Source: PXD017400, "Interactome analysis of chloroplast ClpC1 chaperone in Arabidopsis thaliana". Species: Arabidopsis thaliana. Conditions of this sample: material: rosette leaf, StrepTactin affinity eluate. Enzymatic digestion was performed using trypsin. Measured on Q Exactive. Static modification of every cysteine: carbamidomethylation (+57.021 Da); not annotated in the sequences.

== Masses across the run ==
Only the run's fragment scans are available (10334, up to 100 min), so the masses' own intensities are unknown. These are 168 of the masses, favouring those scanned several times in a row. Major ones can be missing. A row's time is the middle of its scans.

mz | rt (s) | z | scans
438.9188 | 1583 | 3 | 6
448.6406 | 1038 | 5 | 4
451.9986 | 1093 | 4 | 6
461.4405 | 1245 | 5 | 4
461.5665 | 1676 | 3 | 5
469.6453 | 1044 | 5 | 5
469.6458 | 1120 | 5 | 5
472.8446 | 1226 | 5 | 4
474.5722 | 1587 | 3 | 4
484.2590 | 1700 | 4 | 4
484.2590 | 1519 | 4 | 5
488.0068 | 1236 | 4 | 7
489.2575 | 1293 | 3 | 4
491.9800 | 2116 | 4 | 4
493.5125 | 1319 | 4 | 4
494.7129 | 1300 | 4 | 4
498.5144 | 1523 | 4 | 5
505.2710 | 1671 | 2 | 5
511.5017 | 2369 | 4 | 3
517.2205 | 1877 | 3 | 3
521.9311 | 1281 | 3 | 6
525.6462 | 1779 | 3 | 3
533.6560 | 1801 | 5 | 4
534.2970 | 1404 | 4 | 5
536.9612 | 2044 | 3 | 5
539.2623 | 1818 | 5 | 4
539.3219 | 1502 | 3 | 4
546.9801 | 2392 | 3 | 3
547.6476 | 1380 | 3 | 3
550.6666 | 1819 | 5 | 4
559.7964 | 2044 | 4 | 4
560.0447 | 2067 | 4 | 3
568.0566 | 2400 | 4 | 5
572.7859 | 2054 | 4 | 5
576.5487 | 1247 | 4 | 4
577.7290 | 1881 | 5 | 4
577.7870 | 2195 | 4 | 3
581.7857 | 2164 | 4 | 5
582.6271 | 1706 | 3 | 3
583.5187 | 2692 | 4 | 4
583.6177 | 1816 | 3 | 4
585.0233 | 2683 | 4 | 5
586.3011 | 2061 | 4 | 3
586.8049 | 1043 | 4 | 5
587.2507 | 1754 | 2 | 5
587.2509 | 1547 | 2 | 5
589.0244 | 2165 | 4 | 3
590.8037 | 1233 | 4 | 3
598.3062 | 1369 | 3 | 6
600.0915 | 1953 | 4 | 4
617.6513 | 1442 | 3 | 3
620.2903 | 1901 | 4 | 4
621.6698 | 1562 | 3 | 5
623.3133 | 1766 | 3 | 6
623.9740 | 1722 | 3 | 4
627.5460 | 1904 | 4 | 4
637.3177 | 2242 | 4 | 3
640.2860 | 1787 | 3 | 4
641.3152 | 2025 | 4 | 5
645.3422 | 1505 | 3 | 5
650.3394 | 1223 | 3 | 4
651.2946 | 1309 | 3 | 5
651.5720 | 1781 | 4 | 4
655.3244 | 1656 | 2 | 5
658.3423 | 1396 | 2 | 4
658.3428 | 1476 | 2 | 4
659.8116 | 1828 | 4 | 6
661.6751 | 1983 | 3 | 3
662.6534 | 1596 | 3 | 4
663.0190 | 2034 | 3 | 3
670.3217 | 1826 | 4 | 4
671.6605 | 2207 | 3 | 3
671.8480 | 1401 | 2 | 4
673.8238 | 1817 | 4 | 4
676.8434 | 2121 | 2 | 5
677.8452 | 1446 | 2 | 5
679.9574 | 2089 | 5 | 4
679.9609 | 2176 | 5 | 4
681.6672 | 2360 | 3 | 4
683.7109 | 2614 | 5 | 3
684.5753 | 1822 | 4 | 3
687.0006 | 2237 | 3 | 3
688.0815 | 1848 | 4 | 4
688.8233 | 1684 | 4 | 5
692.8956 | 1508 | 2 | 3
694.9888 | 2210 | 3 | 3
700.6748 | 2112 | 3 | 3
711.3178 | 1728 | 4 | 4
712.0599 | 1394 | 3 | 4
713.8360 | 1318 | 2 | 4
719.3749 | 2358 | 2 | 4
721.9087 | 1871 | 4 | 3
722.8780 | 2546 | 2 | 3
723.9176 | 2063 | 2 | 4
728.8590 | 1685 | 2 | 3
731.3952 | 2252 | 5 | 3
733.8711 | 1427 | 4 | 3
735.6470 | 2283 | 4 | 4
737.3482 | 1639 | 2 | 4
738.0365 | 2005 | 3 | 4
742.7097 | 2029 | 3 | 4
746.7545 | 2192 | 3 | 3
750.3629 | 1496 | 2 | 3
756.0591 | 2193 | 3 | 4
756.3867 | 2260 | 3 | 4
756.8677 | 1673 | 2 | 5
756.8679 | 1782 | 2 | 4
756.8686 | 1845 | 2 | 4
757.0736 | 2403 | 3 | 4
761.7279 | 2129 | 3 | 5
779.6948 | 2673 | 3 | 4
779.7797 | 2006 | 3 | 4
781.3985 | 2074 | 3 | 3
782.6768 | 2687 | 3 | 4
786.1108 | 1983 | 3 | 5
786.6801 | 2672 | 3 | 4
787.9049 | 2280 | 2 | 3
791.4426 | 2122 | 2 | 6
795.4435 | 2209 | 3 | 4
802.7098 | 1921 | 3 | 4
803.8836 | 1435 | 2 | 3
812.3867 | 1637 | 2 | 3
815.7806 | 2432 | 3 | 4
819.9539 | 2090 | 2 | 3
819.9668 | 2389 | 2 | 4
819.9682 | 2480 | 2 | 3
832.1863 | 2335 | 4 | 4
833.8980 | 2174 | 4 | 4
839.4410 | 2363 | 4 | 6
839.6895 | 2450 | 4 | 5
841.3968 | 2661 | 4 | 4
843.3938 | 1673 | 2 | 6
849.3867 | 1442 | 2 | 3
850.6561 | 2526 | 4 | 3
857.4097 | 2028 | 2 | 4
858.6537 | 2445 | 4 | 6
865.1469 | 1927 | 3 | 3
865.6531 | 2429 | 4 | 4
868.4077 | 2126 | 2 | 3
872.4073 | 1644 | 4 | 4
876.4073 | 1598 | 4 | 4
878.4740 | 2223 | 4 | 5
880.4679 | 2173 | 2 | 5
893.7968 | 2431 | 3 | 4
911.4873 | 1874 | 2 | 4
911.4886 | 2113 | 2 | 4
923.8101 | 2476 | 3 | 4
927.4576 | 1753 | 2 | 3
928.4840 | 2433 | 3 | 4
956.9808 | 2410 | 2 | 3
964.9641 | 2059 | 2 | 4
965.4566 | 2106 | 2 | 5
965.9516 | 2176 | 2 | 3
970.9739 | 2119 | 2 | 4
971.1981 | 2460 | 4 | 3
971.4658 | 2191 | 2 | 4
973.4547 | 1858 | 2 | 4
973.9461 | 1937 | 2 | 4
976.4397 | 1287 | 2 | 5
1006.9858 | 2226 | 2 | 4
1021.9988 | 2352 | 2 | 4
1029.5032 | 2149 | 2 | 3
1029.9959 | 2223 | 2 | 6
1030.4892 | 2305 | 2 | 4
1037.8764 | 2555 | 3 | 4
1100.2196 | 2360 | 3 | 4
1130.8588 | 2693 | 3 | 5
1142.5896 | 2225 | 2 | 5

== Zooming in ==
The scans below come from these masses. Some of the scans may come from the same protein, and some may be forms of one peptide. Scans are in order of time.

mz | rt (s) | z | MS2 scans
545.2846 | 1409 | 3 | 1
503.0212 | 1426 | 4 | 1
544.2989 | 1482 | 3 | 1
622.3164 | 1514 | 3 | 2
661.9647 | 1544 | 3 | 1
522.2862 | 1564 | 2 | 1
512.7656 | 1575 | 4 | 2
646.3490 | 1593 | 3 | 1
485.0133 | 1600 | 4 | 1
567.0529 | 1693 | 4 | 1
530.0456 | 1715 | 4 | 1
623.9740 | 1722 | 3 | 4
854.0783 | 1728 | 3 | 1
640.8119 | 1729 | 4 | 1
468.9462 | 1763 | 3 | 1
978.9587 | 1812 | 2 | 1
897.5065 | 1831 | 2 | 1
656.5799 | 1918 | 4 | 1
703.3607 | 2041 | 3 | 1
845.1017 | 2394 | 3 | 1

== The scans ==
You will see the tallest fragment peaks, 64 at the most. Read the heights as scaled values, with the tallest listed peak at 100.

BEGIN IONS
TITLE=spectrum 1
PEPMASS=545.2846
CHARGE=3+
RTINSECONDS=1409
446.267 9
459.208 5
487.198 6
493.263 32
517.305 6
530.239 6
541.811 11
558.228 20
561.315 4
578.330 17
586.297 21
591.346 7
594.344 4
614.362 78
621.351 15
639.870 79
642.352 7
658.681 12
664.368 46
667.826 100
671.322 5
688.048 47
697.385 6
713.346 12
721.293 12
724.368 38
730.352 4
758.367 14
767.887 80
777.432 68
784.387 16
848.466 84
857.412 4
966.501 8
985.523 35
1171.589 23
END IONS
Annotated peaks: y4 at 446.267, y5 at 517.305, y6 at 614.362, y7 at 777.432, y8 at 848.466, y9 at 985.523, y9²⁺ at 493.263, y11 at 1171.589, y11²⁺ at 586.297, y12²⁺ at 667.826, y13²⁺ at 724.368, y14²⁺ at 767.887, b8 at 857.412, b14²⁺ at 730.352
Candidate sequences: {"VSIYGEHAYPATVAR": "99%"}
Source protein: Actin-interacting protein 1-2 (AIP1-2, Q9LV35)

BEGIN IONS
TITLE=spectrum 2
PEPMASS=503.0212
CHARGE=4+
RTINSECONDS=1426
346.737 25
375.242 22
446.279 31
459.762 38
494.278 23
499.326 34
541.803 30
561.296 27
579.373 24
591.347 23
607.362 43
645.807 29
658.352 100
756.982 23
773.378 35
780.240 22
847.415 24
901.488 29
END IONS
Annotated peaks: y3 at 375.242, y4 at 446.279, y5 at 561.296, y6 at 658.352, y7 at 773.378, y8 at 901.488, b4 at 494.278, b5 at 607.362, a5 at 579.373
Candidate sequences: {"HRVTILECVKDPDASIR": "99%"}
Source protein: AP-1 complex subunit gamma-1 (GAMMA-ADR, Q84K16)

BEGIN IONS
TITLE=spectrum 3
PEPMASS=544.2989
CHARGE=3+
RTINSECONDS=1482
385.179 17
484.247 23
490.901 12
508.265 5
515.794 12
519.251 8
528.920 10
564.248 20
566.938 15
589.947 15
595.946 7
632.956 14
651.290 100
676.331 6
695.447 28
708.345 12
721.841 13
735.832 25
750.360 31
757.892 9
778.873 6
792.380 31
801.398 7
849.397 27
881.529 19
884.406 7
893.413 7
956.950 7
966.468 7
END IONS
Annotated peaks: y6 at 651.290, y7 at 750.360, b7 at 695.447, b8 at 881.529, y14-NH3²⁺ at 757.892
Candidate sequences: {"VTKPVVAWVSGTCAR": "90%"}
Source protein: ATP-citrate synthase beta chain protein 1 (ACLB-1, Q9C522)

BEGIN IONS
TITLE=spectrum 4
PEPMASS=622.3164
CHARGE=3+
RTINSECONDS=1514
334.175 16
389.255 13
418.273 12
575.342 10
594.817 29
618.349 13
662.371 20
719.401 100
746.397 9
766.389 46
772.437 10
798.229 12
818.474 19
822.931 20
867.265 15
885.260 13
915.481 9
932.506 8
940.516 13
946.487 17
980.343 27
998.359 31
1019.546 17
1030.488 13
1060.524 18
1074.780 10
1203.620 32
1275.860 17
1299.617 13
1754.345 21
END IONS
Annotated peaks: y4 at 418.273, y6 at 618.349, y7 at 746.397, y9 at 946.487, y10 at 1060.524, y11²⁺ at 594.817, y14²⁺ at 766.389, y15²⁺ at 822.931, b3 at 334.175
Candidate sequences: {"GYLVDEKNAEQAEALSK": "99%"}
Source protein: Glucose-6-phosphate 1-dehydrogenase 6, cytoplasmic (G6PD6, Q9FJI5)

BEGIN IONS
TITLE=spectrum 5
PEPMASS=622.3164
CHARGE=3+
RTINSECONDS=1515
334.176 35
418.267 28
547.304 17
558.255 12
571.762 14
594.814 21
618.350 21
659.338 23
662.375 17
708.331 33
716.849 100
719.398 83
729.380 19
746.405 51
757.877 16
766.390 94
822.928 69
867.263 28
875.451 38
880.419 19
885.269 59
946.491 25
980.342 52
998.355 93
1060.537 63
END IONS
Same precursor as scan 4 and at about the same time. The peaks in common include that scan's y4, y6, y7, y9, y10, y11²⁺, y14²⁺ and y15²⁺.
Annotated peaks: y4 at 418.267, y5 at 547.304, y6 at 618.350, y7 at 746.405, y8 at 875.451, y9 at 946.491, y10 at 1060.537, y11²⁺ at 594.814, y12²⁺ at 659.338, y13²⁺ at 716.849, y14²⁺ at 766.390, y15²⁺ at 822.928, b3 at 334.176, y7-NH3 at 729.380, y13-NH3²⁺ at 708.331, y14-NH3²⁺ at 757.877
Candidate sequences: {"GYLVDEKNAEQAEALSK": "99%"}
Source protein: Glucose-6-phosphate 1-dehydrogenase 6, cytoplasmic (G6PD6, Q9FJI5)

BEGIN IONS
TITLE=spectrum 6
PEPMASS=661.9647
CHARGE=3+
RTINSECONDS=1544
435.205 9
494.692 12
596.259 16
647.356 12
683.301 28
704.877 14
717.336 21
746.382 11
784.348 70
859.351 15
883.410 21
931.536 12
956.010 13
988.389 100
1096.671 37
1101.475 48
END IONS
Annotated peaks: y5 at 596.259, y6 at 683.301, y7 at 784.348, y8 at 883.410, b7 at 859.351, b8 at 988.389, b8²⁺ at 494.692, b9 at 1101.475
Candidate sequences: {"CFAAHE[+14.0157]EEIVTSGYDNK": "20%", "CFAAHEE[+14.0157]EIVTSGYDNK": "20%"}
Source protein: Actin-interacting protein 1-2 (AIP1-2, Q9LV35), if the peptide is right

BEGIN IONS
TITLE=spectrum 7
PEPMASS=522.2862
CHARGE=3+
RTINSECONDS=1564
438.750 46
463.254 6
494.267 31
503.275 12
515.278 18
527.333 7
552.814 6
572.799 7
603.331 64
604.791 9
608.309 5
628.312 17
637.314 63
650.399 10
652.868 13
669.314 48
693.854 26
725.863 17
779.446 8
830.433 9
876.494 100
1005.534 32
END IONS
Annotated peaks: y5 at 650.399, y6 at 779.446, y7 at 876.494, y7²⁺ at 438.750, y8 at 1005.534, y8²⁺ at 503.275, y9²⁺ at 552.814, y10²⁺ at 603.331, y11²⁺ at 652.868, y8-H2O²⁺ at 494.267
Candidate sequences: {"GTTVTVEPEKLSFR selected as M+1": "99%"}
Source protein: Subtilisin-like protease SBT1.5 (SBT1.5, Q9LUM3)

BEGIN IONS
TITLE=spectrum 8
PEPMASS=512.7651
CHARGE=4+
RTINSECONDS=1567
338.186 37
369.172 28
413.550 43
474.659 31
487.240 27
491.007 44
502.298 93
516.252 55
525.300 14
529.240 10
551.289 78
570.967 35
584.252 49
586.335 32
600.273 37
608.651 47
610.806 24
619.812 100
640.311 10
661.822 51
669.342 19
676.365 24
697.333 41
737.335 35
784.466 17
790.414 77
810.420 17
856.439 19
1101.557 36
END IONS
Annotated peaks: y5 at 502.298, y10 at 1101.557, y10²⁺ at 551.289, y11²⁺ at 619.812, y11³⁺ at 413.550, y12²⁺ at 676.365, y14²⁺ at 790.414, y15³⁺ at 570.967, y16³⁺ at 608.651, y17⁴⁺ at 491.007, b3 at 338.186, b5 at 584.252, b6 at 697.333, b7 at 810.420, b13³⁺ at 516.252, y11-H2O²⁺ at 610.806, a6 at 669.342, internal QREN[+0.9840] at 529.240
Candidate sequences: {"SHLMDLLHAQREN[+0.9840]GIQGK": "85%"}
Source protein: DEAD-box ATP-dependent RNA helicase 37 (RH37, Q84W89)

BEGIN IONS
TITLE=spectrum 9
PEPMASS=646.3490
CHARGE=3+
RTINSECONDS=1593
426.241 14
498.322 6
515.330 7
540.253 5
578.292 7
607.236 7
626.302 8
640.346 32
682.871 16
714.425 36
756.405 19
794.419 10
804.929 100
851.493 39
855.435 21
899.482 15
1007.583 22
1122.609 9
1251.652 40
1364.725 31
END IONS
Annotated peaks: y4 at 515.330, y6 at 714.425, y7 at 851.493, y9 at 1007.583, y10 at 1122.609, y11 at 1251.652, y12 at 1364.725, y12²⁺ at 682.871, y13²⁺ at 756.405, y14²⁺ at 804.929, b4 at 426.241, prec-H2O³⁺ at 640.346
Candidate sequences: {"EAKPFIEDGVHAQNLIR": "99%"}
Source protein: T-complex protein 1 subunit eta (CCT7, Q9SF16)

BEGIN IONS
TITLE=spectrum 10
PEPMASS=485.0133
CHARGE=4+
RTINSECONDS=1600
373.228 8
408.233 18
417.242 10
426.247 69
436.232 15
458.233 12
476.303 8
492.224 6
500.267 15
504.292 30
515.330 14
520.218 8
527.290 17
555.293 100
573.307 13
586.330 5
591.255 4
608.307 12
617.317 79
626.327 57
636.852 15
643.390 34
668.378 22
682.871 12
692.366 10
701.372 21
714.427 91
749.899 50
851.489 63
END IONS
Same neutral mass as scan 9, at another charge and at about the same time. Shared peaks include that scan's y4, y6, y7 and y12²⁺.
Annotated peaks: y4 at 515.330, y5 at 643.390, y6 at 714.427, y7 at 851.489, y7²⁺ at 426.247, y9²⁺ at 504.292, y11²⁺ at 626.327, y12²⁺ at 682.871, b5 at 573.307, y11-H2O²⁺ at 617.317, b5-H2O at 555.293, b6-H2O at 668.378, internal VHAQ at 436.232
Candidate sequences: {"EAKPFIEDGVHAQNLIR": "90%"}
Source protein: T-complex protein 1 subunit eta (CCT7, Q9SF16)

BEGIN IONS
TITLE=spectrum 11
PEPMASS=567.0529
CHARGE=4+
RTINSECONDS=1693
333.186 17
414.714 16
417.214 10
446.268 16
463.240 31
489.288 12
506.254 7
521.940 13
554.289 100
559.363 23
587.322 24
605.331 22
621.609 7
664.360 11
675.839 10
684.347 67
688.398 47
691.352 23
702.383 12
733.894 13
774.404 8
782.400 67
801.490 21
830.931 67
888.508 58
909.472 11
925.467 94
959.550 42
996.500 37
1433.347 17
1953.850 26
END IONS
Annotated peaks: y3 at 489.288, y5 at 691.352, y6²⁺ at 414.714, y7 at 925.467, y7²⁺ at 463.240, y8 at 996.500, y12²⁺ at 684.347, y14²⁺ at 782.400, y14³⁺ at 521.940, y15²⁺ at 830.931, y15³⁺ at 554.289, b6 at 605.331, b7 at 702.383, y12-NH3²⁺ at 675.839, b6-H2O at 587.322
Candidate sequences: {"VGYLTAPPVGNSLAPHSDWKR": "90%"}
Source protein: Protein HLB1 (HLB1, Q9FHY8)

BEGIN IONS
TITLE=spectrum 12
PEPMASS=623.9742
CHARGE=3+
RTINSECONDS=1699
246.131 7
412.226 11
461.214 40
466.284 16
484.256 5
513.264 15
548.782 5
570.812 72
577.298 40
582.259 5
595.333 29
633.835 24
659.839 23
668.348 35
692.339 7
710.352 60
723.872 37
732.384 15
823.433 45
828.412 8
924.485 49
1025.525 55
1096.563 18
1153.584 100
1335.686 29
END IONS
Annotated peaks: nothing assigned
Candidate sequences: unknown

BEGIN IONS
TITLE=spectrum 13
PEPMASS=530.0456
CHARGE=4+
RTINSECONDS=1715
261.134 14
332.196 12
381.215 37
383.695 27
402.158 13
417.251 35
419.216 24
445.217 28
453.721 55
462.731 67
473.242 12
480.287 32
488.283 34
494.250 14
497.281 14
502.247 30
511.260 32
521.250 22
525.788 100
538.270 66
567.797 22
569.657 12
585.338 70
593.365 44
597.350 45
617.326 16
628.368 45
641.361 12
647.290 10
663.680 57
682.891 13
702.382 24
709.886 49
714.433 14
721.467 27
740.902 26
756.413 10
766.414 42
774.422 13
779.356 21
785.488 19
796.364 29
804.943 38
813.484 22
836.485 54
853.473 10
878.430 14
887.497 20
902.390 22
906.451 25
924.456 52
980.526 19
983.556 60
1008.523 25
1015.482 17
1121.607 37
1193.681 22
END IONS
Annotated peaks: y3 at 381.215, y4 at 480.287, y5 at 593.365, y6 at 721.467, y7 at 836.485, y8 at 983.556, y10 at 1193.681, y10²⁺ at 597.350, y13²⁺ at 740.902, y18³⁺ at 663.680, b5 at 538.270, b7²⁺ at 383.695, b8²⁺ at 419.216, b9 at 924.456, b9²⁺ at 462.731, b10²⁺ at 511.260, b11²⁺ at 567.797, b5-NH3 at 521.250, b9-H2O at 906.451, b9-H2O²⁺ at 453.721, b10-H2O²⁺ at 502.247, prec-NH3⁴⁺ at 525.788, internal PLFD at 473.242
Candidate sequences: {"KGQSHVEASPLFDKLVFSK": "90%"}
Source protein: Long chain acyl-CoA synthetase 4 (LACS4, Q9T0A0)

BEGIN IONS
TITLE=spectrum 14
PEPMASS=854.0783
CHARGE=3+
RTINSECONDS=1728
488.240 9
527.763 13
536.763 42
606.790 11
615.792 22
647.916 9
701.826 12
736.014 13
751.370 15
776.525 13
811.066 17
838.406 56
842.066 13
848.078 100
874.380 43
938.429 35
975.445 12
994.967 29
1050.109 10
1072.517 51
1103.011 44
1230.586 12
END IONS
Annotated peaks: y7 at 751.370, y8 at 838.406, y9²⁺ at 488.240, y10 at 1072.517, y10²⁺ at 536.763, y12 at 1230.586, y12²⁺ at 615.792, y14²⁺ at 701.826, y17²⁺ at 874.380, y18²⁺ at 938.429, y19²⁺ at 994.967, y21²⁺ at 1103.011, y23³⁺ at 811.066, y10-H2O²⁺ at 527.763, y12-H2O²⁺ at 606.790, prec-H2O³⁺ at 848.078
Candidate sequences: {"ELLSELKSEEGDGTPHSSASPFSR": "90%"}
Source protein: Protein HLB1 (HLB1, Q9FHY8)

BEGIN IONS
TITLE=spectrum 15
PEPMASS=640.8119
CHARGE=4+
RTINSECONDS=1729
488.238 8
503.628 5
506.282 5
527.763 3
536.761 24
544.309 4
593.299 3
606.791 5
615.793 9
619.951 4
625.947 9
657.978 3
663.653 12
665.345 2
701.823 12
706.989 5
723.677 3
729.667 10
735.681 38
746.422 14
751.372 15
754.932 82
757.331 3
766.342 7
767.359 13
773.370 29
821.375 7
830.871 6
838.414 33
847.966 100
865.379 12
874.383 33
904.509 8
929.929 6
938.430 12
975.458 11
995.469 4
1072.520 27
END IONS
The same neutral mass as scan 14, at another charge and at about the same time. The peaks in common include scan 14's y8, y9²⁺, y10, y10²⁺, y12²⁺, y14²⁺, y17²⁺ and y18²⁺.
Annotated peaks: y4 at 506.282, y5 at 593.299, y7 at 751.372, y8 at 838.414, y9 at 975.458, y9²⁺ at 488.238, y10 at 1072.520, y10²⁺ at 536.761, y12²⁺ at 615.793, y14²⁺ at 701.823, y15²⁺ at 766.342, y16²⁺ at 830.871, y17²⁺ at 874.383, y18²⁺ at 938.430, y18³⁺ at 625.947, y19³⁺ at 663.653, y21³⁺ at 735.681, y22³⁺ at 773.370, y8-NH3 at 821.375, y10-H2O²⁺ at 527.763, y12-H2O²⁺ at 606.791, y15-H2O²⁺ at 757.331, y17-H2O²⁺ at 865.379, y18-NH3²⁺ at 929.929
Candidate sequences: {"ELLSELKSEEGDGTPHSSASPFSR": "99%"}
Source protein: Protein HLB1 (HLB1, Q9FHY8)

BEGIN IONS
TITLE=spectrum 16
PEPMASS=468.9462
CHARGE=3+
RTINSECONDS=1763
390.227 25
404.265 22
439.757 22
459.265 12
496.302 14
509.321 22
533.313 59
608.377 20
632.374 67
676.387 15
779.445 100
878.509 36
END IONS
Annotated peaks: y3 at 404.265, y4 at 533.313, y5 at 632.374, y6 at 779.445, y6²⁺ at 390.227, y7 at 878.509, y7²⁺ at 439.757, y8²⁺ at 496.302, b6-H2O at 608.377
Candidate sequences: {"QALTLVFVETKR": "99%"}
Source protein: DEAD-box ATP-dependent RNA helicase 37 (RH37, Q84W89)

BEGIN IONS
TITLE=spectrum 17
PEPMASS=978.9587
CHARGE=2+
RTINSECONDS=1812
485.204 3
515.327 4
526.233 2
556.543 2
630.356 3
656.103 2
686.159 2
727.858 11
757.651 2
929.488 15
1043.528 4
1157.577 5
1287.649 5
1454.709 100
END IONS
Annotated peaks: y4 at 515.327, y5 at 630.356, y8 at 929.488, y9 at 1043.528, y10 at 1157.577, y13 at 1454.709, y13²⁺ at 727.858, b5-H2O at 485.204
Candidate sequences: {"ESASQPAENNPAMDLINR": "90%"}
Source protein: Protein HLB1 (HLB1, Q9FHY8)

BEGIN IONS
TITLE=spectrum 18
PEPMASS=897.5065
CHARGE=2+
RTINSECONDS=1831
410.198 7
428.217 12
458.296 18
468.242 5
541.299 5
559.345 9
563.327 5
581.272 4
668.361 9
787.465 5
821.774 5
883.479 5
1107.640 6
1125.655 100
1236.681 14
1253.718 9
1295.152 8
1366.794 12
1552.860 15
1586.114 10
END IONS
Annotated peaks: y4 at 458.296, y5 at 559.345, y7 at 787.465, y10 at 1125.655, y10²⁺ at 563.327, y11 at 1253.718, y12 at 1366.794, y14 at 1552.860, b4 at 428.217, b5 at 541.299, y10-H2O at 1107.640, y11-NH3 at 1236.681, b4-H2O at 410.198, internal EIQP at 468.242, internal PQLEVT at 668.361
Candidate sequences: {"LQGEIQPQLEVTPITK": "90%"}
Source protein: Varicose-related protein (VCR, Q9LTT9) (or a close relative)

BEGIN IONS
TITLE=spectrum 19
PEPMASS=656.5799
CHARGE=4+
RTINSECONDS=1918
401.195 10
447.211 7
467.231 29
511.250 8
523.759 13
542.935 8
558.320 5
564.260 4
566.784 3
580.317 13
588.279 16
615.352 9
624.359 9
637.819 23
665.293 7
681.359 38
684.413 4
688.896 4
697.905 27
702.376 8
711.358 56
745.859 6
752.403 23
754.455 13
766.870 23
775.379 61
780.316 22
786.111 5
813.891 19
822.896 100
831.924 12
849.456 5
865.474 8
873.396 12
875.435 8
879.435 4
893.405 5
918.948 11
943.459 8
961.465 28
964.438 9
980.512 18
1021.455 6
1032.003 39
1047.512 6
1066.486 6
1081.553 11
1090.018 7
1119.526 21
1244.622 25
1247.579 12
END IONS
Annotated peaks: y8²⁺ at 523.759, y9²⁺ at 588.279, y10²⁺ at 637.819, y11²⁺ at 711.358, y12²⁺ at 775.379, y13²⁺ at 831.924, y14²⁺ at 875.435, y15²⁺ at 918.948, y17²⁺ at 1032.003, b9 at 961.465, y12-NH3²⁺ at 766.870, b9-H2O at 943.459
Candidate sequences: {"LFGKDPESSIQFVENRPFNDQR": "90%"}
Source protein: Trifunctional UDP-glucose 4,6-dehydratase/UDP-4-keto-6-deoxy-D-glucose 3,5-epimerase/UDP-4-keto-L-rhamnose-reductase RHM2 (RHM2, Q9LPG6)

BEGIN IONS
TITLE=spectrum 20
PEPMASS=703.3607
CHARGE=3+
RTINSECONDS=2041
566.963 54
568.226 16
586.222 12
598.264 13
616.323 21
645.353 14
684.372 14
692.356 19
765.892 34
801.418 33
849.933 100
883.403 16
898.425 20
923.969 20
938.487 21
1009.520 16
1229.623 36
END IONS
Annotated peaks: y9 at 801.418, y10 at 938.487, y11 at 1009.520, y13 at 1229.623, y16²⁺ at 765.892, y18²⁺ at 849.933, b19-H2O²⁺ at 923.969
Candidate sequences: {"YVFPASTLGYAHGVAAGMAPK": "90%"}
Source protein: Subtilisin-like protease SBT1.5 (SBT1.5, Q9LUM3)

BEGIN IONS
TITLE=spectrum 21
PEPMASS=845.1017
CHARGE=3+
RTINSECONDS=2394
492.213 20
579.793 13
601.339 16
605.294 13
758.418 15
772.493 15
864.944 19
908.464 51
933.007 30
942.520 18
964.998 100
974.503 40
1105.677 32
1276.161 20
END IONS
Annotated peaks: y8 at 772.493, y11 at 1105.677, y17²⁺ at 864.944, y18²⁺ at 908.464, y19²⁺ at 964.998, b4 at 492.213, b5 at 605.294, y19-CH4SO²⁺ at 933.007
Candidate sequences: {"TEFNILSGTSM[+15.9949]ACPHVSGLAALLK": "90%"}
Source protein: Subtilisin-like protease SBT1.5 (SBT1.5, Q9LUM3)

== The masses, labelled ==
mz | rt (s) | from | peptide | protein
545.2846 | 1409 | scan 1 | VSIYGEHAYPATVAR | AIP1-2
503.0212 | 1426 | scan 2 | HRVTILECVKDPDASIR | GAMMA-ADR
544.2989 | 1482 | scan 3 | VTKPVVAWVSGTCAR | ACLB-1
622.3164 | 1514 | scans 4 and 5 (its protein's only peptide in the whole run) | GYLVDEKNAEQAEALSK | G6PD6 (rests on one peptide)
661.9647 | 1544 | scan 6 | CFAAHE[+14.0157]EEIVTSGYDNK (only a guess) | AIP1-2, if the peptide is right
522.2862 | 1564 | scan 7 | GTTVTVEPEKLSFR selected as M+1 | SBT1.5
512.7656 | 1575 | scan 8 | SHLMDLLHAQREN[+0.9840]GIQGK | RH37
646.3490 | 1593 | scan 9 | EAKPFIEDGVHAQNLIR | CCT7
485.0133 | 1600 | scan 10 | EAKPFIEDGVHAQNLIR | CCT7
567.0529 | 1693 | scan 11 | VGYLTAPPVGNSLAPHSDWKR | HLB1
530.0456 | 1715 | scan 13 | KGQSHVEASPLFDKLVFSK | LACS4
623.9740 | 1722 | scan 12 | unassigned | -
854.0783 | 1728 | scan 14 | ELLSELKSEEGDGTPHSSASPFSR | HLB1
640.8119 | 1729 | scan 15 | ELLSELKSEEGDGTPHSSASPFSR | HLB1
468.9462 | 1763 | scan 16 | QALTLVFVETKR | RH37
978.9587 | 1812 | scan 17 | ESASQPAENNPAMDLINR | HLB1
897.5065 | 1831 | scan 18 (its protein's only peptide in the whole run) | LQGEIQPQLEVTPITK | VCR (or a close relative) (rests on one peptide)
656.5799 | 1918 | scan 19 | LFGKDPESSIQFVENRPFNDQR | RHM2
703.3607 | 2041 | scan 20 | YVFPASTLGYAHGVAAGMAPK | SBT1.5
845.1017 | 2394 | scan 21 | TEFNILSGTSM[+15.9949]ACPHVSGLAALLK | SBT1.5

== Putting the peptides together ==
- Scans 7, 20 and 21: 3 peptides of Subtilisin-like protease SBT1.5 (SBT1.5, Q9LUM3). These scans cover residues 222-242, 540-563 and 710-723 of its 775 residues.
- Scans 8 and 16: 2 peptides of DEAD-box ATP-dependent RNA helicase 37 (RH37, Q84W89). These scans cover residues 400-429 of its 633 residues.
- Scans 11, 14, 15 and 17: 3 peptides of Protein HLB1 (HLB1, Q9FHY8). These scans cover residues 149-190 and 433-453 of its 565 residues.